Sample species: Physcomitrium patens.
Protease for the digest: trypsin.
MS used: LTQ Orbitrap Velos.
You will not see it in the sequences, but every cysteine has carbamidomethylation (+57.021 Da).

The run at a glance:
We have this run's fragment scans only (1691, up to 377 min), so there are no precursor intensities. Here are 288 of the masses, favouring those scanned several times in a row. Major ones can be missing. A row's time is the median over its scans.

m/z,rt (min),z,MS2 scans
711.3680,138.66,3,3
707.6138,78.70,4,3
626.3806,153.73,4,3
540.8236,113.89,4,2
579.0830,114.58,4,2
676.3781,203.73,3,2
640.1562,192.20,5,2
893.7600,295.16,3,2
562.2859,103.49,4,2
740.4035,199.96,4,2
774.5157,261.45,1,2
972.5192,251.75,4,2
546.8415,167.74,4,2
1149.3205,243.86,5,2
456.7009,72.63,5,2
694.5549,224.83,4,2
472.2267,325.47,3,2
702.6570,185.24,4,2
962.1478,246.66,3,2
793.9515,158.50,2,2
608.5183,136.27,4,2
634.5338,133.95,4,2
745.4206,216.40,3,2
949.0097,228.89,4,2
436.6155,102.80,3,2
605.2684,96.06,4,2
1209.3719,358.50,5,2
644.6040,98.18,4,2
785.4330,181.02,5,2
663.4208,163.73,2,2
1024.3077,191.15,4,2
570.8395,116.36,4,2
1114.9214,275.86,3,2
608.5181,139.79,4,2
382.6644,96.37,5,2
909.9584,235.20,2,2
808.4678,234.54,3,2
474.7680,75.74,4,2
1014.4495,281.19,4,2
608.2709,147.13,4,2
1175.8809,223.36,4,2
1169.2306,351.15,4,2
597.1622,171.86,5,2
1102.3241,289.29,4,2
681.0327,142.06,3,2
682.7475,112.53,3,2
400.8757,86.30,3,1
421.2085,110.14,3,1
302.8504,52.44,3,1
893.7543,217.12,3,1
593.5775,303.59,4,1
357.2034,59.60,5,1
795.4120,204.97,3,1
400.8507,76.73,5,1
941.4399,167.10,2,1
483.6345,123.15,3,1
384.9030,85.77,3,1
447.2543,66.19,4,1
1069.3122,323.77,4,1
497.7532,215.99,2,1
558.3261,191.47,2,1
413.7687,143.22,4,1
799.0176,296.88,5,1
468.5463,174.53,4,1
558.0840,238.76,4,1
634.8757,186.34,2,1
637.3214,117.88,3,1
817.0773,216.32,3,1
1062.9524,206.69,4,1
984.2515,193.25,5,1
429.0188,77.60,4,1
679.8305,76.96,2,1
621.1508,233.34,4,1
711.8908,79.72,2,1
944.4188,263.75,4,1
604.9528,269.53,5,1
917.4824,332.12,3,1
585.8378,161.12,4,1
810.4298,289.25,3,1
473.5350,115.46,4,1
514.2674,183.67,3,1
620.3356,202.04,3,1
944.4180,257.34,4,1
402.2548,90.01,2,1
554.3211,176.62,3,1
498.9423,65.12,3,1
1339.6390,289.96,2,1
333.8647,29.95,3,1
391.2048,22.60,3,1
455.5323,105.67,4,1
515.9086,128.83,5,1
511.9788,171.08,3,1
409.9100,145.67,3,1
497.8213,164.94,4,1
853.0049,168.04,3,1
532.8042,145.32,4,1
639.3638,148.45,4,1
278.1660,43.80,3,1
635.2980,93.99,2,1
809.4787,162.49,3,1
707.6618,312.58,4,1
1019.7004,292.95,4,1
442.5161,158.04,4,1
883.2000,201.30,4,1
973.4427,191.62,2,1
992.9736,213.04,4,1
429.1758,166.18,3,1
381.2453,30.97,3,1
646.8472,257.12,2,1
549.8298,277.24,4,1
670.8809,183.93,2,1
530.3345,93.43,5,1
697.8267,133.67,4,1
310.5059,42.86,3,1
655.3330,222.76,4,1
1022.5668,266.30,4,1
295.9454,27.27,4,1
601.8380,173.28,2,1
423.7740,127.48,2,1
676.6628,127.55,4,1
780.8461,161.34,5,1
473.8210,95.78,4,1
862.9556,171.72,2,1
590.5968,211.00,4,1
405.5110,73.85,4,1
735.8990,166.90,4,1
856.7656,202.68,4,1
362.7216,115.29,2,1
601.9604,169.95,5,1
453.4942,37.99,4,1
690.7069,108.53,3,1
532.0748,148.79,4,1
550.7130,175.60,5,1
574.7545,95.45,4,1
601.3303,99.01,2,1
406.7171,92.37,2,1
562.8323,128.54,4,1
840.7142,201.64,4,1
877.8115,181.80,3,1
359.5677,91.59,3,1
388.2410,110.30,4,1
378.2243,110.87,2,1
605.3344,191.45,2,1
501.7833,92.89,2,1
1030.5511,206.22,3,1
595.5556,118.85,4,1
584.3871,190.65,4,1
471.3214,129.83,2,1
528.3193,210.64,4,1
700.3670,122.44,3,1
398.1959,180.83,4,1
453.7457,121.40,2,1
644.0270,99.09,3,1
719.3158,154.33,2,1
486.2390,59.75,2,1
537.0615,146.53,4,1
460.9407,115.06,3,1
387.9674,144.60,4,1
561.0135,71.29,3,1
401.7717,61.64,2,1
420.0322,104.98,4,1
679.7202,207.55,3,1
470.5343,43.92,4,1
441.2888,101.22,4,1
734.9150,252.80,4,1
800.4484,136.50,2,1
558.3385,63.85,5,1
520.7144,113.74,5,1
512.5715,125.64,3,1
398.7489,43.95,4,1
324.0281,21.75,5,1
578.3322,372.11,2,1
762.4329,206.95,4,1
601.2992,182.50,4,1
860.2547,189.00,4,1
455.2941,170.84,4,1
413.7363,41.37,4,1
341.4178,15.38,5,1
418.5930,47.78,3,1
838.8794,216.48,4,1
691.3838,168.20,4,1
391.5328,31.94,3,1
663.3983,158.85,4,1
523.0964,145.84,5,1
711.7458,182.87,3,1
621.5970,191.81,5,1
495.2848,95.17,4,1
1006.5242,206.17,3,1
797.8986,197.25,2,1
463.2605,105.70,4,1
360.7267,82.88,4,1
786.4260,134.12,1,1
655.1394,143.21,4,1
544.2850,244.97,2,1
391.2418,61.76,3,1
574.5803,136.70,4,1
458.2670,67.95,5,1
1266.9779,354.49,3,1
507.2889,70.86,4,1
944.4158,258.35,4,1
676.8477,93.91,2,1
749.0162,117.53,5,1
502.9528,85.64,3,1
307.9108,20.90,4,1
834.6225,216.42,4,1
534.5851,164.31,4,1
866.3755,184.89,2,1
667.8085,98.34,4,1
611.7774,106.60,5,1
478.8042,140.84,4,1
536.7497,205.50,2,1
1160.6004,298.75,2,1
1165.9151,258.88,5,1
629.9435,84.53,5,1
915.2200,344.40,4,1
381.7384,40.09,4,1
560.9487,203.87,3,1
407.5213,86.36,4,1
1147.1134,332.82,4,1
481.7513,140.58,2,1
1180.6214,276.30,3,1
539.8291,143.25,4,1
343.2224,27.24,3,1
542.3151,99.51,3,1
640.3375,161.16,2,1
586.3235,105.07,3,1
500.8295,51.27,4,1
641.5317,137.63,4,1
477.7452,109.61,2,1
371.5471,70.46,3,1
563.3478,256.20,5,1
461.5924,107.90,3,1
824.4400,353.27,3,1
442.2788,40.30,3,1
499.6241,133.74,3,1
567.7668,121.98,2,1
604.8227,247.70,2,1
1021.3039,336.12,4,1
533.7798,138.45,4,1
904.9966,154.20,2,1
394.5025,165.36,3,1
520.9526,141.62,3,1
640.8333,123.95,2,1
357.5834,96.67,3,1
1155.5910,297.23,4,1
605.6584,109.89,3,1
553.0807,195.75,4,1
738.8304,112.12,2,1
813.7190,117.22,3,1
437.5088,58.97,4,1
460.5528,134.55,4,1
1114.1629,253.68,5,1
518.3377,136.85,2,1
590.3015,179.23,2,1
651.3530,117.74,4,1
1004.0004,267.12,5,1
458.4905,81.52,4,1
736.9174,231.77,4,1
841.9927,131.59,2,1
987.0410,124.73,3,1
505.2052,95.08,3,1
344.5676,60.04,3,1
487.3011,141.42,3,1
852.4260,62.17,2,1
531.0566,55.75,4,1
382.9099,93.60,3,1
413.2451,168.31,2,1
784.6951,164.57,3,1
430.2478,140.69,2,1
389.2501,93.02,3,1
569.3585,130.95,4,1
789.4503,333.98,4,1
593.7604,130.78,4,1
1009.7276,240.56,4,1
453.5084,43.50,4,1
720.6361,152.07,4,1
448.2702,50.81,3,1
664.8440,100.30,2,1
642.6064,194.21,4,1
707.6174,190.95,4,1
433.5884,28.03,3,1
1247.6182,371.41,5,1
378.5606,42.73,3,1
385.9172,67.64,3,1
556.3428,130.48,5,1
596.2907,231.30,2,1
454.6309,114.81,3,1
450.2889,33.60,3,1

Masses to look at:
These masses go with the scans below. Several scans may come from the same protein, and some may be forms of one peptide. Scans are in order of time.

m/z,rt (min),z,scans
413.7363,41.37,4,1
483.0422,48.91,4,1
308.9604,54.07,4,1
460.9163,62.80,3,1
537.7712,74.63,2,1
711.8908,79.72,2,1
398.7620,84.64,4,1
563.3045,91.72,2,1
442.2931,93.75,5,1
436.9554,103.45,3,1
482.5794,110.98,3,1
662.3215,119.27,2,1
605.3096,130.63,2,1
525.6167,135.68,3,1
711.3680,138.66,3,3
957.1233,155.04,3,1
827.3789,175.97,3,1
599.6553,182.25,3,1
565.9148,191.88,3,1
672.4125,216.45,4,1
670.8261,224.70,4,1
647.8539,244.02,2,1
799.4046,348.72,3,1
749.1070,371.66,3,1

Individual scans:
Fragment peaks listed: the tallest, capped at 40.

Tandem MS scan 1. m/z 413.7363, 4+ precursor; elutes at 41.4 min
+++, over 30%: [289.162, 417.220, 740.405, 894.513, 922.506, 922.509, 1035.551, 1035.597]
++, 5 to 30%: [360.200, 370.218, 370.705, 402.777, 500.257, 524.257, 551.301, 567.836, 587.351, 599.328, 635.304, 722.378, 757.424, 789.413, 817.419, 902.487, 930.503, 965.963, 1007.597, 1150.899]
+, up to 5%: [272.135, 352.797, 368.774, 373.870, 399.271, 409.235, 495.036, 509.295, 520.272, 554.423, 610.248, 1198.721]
Peptide call: not identified

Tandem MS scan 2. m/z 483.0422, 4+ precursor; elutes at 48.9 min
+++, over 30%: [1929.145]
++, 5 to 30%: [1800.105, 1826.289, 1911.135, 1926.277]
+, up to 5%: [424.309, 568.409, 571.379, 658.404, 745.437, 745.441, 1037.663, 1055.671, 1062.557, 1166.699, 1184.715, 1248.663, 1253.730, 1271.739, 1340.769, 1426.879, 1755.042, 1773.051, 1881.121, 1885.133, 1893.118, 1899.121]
Peptide call: no peptide assigned

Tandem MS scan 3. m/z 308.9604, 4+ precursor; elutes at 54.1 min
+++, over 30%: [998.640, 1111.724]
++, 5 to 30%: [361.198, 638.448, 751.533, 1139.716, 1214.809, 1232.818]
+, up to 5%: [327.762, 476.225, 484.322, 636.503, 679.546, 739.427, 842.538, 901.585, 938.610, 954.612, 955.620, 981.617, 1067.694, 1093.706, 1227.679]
Peptide call: no reliable match

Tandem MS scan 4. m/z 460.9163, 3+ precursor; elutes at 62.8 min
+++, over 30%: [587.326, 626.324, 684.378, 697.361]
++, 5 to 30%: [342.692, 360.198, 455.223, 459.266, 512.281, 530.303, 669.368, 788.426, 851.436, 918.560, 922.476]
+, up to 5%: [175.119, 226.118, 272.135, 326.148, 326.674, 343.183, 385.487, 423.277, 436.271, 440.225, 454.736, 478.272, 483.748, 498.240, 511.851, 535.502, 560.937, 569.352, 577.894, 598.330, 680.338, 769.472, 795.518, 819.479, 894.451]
Peptide call: unidentified

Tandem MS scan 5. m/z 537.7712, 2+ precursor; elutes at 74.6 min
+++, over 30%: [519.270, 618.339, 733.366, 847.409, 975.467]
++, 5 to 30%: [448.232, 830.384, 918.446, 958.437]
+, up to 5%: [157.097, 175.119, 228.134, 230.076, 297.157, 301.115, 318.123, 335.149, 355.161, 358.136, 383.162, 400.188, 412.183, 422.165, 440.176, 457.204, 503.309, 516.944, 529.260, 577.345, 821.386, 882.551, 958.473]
Peptide call: VGANDVAICR
Confidence: secure, 99%
Protein: 2-oxoglutarate dehydrogenase, mitochondrial (LOC112275989, A0A2K1IIE6)
Ions assigned:
175.119: y1
335.149: y2
448.232: y3
519.270: y4
618.339: y5
733.366: y6
847.409: y7
918.446: y8
975.467: y9
157.097: b2
228.134: b3
457.204: b5
318.123: y2-NH3
830.384: y7-NH3
958.437: y9-NH3
440.176: b5-NH3
529.260: precursor-NH3++
230.076: int ND
301.115: int AND
358.136: int GAND

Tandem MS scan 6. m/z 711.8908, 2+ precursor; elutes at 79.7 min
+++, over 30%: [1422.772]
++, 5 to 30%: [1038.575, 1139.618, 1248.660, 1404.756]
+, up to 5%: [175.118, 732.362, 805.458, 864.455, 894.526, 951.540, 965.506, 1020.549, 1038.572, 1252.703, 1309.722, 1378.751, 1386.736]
Peptide call: unidentified

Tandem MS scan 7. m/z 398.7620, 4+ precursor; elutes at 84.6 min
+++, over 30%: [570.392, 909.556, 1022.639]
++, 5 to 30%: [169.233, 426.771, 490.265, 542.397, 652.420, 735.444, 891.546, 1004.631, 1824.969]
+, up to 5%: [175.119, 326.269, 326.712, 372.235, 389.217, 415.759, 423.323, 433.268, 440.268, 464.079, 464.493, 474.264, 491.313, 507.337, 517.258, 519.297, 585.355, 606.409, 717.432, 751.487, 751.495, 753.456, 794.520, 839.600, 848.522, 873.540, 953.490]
Peptide call: none found

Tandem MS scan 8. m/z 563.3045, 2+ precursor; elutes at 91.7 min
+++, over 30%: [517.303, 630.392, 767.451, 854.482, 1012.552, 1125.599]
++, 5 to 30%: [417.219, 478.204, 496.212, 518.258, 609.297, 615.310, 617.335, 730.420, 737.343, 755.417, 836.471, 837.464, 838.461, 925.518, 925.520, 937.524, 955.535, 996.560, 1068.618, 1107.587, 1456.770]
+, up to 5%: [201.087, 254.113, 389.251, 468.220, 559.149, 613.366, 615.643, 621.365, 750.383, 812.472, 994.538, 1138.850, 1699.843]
Peptide call: (ac)-ASASHLQLTR
Confidence: secure, 99%
Protein: P-type Cu(+) transporter (LOC112286167, A9T8Q3)
Ions assigned:
389.251: y3
517.303: y4
630.392: y5
767.451: y6
854.482: y7
925.520: y8
1012.552: y9
201.087: b2
496.212: b5
609.297: b6
613.366: y5-NH3
836.471: y7-H2O
837.464: y7-NH3
994.538: y9-H2O
254.113: b3-H2O
478.204: b5-H2O
468.220: a5
1125.599: precursor

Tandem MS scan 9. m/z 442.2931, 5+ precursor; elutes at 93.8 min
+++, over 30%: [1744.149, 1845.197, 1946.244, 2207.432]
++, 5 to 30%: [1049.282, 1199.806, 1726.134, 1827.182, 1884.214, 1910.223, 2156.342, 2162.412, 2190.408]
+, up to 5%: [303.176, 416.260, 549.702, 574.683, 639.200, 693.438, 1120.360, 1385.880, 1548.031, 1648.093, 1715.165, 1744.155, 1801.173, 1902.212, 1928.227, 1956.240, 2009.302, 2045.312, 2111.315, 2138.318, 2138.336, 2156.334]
Peptide call: unidentified

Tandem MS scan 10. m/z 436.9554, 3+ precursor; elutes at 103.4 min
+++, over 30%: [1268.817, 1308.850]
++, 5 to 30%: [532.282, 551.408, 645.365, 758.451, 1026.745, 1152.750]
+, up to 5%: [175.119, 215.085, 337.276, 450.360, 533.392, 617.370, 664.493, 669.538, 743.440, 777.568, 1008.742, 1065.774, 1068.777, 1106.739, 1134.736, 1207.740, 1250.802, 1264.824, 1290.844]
Peptide call: unknown

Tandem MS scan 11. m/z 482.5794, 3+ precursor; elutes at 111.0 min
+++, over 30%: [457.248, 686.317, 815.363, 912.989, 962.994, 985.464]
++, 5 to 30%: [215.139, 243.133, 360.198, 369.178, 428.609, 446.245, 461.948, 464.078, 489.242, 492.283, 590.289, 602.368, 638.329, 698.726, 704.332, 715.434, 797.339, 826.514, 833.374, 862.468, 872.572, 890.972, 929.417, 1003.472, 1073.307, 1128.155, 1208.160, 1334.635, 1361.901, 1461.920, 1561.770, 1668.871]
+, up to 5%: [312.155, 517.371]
Peptide call: LESIGLENTEANR
Confidence: secure, 99%
Protein: Fructose-bisphosphate aldolase (PHYPA_023284, A0A2K1J1I1)
Ions assigned:
360.198: y3
489.242: y4
590.289: y5
704.332: y6
833.374: y7
1003.472: y9
243.133: b2
686.317: y6-H2O
815.363: y7-H2O
985.464: y9-H2O
312.155: b3-H2O
215.139: a2

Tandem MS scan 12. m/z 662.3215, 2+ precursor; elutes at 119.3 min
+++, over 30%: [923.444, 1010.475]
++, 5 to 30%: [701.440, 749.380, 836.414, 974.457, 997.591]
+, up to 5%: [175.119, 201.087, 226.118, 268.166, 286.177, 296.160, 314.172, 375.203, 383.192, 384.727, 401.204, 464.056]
Peptide call: (ac)-ASLSSSSSSLAER
Confidence: secure, 99%
Protein: Uncharacterized protein (LOC112284958, A0A2K1KD95)
Ions assigned:
175.119: y1
375.203: y3
749.380: y7
836.414: y8
923.444: y9
1010.475: y10
201.087: b2
314.172: b3
401.204: b4
296.160: b3-H2O
383.192: b4-H2O
286.177: a3

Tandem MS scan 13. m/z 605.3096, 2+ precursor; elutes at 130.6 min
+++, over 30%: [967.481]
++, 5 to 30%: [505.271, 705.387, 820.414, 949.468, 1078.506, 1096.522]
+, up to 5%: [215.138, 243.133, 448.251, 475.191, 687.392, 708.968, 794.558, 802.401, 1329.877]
Peptide call: IEFDTVGSVSR
Confidence: secure, 99%
Protein: Ribulose bisphosphate carboxylase small subunit (Q9SXH1)
Ions assigned:
448.251: y4
505.271: y5
705.387: y7
820.414: y8
967.481: y9
1096.522: y10
243.133: b2
802.401: y8-H2O
949.468: y9-H2O
1078.506: y10-H2O
215.138: a2

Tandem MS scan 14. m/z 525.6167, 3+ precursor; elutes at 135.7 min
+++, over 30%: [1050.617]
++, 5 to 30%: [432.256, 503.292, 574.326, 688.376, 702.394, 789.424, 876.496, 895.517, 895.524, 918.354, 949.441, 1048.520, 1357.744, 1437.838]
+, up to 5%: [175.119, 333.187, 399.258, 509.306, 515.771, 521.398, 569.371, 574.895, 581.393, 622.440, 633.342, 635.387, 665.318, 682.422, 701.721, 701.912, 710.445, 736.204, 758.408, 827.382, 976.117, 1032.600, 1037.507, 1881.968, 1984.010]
Peptide call: VGALSVVCTNAAVASR
Confidence: secure, 99%
Protein: Aspartate aminotransferase (LOC112274424, A0A2K1IRV4)
Ions assigned:
175.119: y1
333.187: y3
432.256: y4
503.292: y5
574.326: y6
688.376: y7
789.424: y8
949.441: y9
1048.520: y10
509.306: b6-H2O
399.258: int LSVV

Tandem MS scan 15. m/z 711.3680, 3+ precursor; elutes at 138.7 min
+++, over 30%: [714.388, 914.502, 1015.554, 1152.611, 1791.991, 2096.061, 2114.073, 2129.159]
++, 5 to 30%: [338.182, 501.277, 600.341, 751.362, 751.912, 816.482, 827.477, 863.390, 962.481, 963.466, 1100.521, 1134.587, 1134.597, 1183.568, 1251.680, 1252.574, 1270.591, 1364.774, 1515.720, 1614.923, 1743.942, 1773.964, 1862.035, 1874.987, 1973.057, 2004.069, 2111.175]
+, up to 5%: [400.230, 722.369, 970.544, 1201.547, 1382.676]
Peptide call: QEMELHLVHTSINVTPQR
Confidence: secure, 99%
Protein: Alpha-carbonic anhydrase domain-containing protein (LOC112284350, A0A7I4EI16)
Ions assigned:
400.230: y3
501.277: y4
600.341: y5
714.388: y6
827.477: y7
914.502: y8
1015.554: y9
1152.611: y10
1251.680: y11
1364.774: y12
1614.923: y14
1743.942: y15
1874.987: y16
1134.597: y10-H2O
962.481: b8-H2O
963.466: b8-NH3
1100.521: b9-NH3
1515.720: b13-NH3
338.182: int VHT

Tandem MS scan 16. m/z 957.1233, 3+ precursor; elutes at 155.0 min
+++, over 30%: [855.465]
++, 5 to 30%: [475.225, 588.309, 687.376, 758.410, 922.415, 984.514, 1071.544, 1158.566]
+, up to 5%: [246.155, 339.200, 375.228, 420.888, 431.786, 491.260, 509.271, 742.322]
Peptide call: STPAGILQGNSPGNSGGSESSEPAVIGGDAR
Confidence: probable, 90%
Protein: Uncharacterized protein (LOC112274375, A0A2K1IRI1)
Ions assigned:
246.155: y2
475.225: y5
588.309: y6
687.376: y7
758.410: y8
855.465: y9
984.514: y10
1071.544: y11
1158.566: y12
922.415: y20++
509.271: b6-H2O
339.200: int PAGI

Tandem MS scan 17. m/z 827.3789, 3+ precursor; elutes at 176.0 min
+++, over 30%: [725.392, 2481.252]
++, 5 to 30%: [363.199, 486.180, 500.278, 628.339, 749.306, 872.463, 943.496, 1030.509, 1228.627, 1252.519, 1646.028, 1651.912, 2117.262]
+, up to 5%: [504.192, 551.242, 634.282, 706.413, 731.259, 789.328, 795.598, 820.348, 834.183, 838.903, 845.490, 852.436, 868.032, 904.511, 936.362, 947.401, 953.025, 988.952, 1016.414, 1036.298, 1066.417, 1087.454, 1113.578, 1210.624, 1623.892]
Peptide call: SEDTAPTSGGYADPTSAFPGAPIDR
Confidence: probable, 90%
Protein: Dehydrin (LOC112282923, A9U2L3)
Ions assigned:
500.278: y4
628.339: y6
725.392: y7
363.199: y7++
872.463: y8
943.496: y9
1228.627: y12
988.952: y20++
504.192: b5
789.328: b8
1066.417: b11
1113.578: y11-H2O
1210.624: y12-H2O
486.180: b5-H2O

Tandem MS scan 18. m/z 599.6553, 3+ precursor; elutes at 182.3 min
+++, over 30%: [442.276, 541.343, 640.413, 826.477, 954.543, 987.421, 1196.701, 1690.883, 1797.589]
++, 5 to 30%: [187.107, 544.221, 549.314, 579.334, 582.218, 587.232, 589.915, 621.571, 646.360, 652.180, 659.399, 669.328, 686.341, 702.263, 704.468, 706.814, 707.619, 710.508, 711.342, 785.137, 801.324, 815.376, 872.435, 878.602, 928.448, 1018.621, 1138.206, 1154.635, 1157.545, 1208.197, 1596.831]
Peptide call: DVSNGAVSIQGEVVGPLR
Confidence: probable, 90%
Protein: Peptidase M6-like domain-containing protein (LOC112292752, A9TDY7)
Ions assigned:
442.276: y4
541.343: y5
640.413: y6
826.477: y8
954.543: y9
1154.635: y11
1157.545: b12
187.107: a2

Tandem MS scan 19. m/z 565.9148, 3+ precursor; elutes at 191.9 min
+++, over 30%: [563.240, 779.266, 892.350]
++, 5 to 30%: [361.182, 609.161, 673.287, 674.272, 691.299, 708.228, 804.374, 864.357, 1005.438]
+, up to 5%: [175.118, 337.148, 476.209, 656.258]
Peptide call: no peptide assigned

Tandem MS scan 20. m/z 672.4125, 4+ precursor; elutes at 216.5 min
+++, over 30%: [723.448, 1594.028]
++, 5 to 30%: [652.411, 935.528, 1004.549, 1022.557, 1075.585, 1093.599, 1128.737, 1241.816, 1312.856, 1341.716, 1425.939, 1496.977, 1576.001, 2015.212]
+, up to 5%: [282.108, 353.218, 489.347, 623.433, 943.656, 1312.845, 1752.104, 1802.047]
Peptide call: unknown

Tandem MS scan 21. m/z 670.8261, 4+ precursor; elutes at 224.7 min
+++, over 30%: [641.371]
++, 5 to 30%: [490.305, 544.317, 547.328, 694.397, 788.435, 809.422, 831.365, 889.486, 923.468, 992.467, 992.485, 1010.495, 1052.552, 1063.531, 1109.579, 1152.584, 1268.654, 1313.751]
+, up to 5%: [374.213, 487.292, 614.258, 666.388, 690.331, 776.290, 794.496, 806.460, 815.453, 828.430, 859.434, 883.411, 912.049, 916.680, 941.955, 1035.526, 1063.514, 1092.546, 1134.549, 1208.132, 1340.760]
Peptide call: no confident match

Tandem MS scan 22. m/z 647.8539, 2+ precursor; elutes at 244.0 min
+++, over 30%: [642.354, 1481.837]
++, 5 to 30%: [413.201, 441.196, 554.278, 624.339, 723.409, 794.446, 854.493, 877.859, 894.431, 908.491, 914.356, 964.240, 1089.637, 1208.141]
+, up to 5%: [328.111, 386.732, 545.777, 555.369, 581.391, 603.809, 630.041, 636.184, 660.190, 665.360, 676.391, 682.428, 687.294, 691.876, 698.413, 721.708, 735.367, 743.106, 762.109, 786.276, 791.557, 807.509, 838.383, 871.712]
Peptide call: (pyro)-QTDLLVPLAEGR
Confidence: probable, 90%
Protein: COP-II coat subunit (LOC112289074, A0A2K1L9C2)
Ions assigned:
642.354: y6
854.493: y8
328.111: b3
441.196: b4
554.278: b5
624.339: y6-H2O
723.409: y7-H2O
413.201: a4

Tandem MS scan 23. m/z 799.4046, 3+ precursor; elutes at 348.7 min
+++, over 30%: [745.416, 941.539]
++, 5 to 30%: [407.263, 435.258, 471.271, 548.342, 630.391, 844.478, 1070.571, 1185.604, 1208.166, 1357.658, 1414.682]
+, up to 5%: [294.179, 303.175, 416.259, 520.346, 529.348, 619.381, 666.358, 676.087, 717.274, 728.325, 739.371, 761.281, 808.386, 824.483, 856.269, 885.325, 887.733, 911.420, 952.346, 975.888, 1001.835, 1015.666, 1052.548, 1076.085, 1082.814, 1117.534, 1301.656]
Peptide call: (pyro)-QPLLIAESFGGDDEPVDTLLQR
Confidence: secure, 99%
Protein: Flavodoxin-like domain-containing protein (LOC112284006, A9RQ00)
Ions assigned:
303.175: y2
416.259: y3
529.348: y4
630.391: y5
745.416: y6
844.478: y7
941.539: y8
471.271: y8++
1070.571: y9
1185.604: y10
1357.658: y12
1414.682: y13
435.258: b4
548.342: b5
619.381: b6
294.179: a3
407.263: a4
520.346: a5

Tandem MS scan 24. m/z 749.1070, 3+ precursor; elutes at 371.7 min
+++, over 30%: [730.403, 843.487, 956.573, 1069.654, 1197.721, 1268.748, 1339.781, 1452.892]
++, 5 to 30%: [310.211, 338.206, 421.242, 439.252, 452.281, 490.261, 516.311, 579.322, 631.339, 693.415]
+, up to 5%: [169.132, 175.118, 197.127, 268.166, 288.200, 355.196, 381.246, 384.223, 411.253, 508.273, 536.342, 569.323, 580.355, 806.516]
Peptide call: (pyro)-QIITSAPVIAAQLLLVDEVIR
Confidence: secure, 99%
Protein: Uncharacterized protein (LOC112288798, A9SYM5)
Ions assigned:
175.118: y1
288.200: y2
516.311: y4
631.339: y5
730.403: y6
843.487: y7
956.573: y8
1069.654: y9
1197.721: y10
1268.748: y11
1339.781: y12
338.206: b3
439.252: b4
421.242: b4-H2O
508.273: b5-H2O
197.127: a2
310.211: a3
268.166: int APV
355.196: int SAPV
381.246: int APVI
384.223: int IAAQ
452.281: int PVIAA

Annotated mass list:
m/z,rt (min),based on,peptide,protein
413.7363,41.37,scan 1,unlabelled,-
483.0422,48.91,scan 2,unlabelled,-
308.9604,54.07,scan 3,unlabelled,-
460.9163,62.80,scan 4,unlabelled,-
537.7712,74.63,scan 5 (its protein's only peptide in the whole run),VGANDVAICR,"2-oxoglutarate dehydrogenase, mitochondrial (A0A2K1IIE6) (rests on one peptide)"
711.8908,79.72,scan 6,unlabelled,-
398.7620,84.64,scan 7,unlabelled,-
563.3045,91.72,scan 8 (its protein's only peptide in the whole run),(ac)-ASASHLQLTR,P-type Cu(+) transporter (A9T8Q3) (rests on one peptide)
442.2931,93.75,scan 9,unlabelled,-
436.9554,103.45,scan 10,unlabelled,-
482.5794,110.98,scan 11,LESIGLENTEANR,Fructose-bisphosphate aldolase (A0A2K1J1I1)
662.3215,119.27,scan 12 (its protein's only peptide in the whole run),(ac)-ASLSSSSSSLAER,Uncharacterized protein (A0A2K1KD95) (rests on one peptide)
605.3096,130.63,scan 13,IEFDTVGSVSR,Ribulose bisphosphate carboxylase small subunit (Q9SXH1)
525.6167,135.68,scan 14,VGALSVVCTNAAVASR,Aspartate aminotransferase (A0A2K1IRV4)
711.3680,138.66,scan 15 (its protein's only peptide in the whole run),QEMELHLVHTSINVTPQR,Alpha-carbonic anhydrase domain-containing protein (A0A7I4EI16) (rests on one peptide)
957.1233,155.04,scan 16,STPAGILQGNSPGNSGGSESSEPAVIGGDAR,Uncharacterized protein (A0A2K1IRI1)
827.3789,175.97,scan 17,SEDTAPTSGGYADPTSAFPGAPIDR,Dehydrin (A9U2L3)
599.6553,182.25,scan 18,DVSNGAVSIQGEVVGPLR,Peptidase M6-like domain-containing protein (A9TDY7)
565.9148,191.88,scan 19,unlabelled,-
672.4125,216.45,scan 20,unlabelled,-
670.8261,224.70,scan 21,unlabelled,-
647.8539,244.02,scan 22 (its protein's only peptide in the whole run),(pyro)-QTDLLVPLAEGR,COP-II coat subunit (A0A2K1L9C2) (rests on one peptide)
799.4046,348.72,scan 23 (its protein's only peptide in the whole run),(pyro)-QPLLIAESFGGDDEPVDTLLQR,Flavodoxin-like domain-containing protein (A9RQ00) (rests on one peptide)
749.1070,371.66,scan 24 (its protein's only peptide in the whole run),(pyro)-QIITSAPVIAAQLLLVDEVIR,Uncharacterized protein (A9SYM5) (rests on one peptide)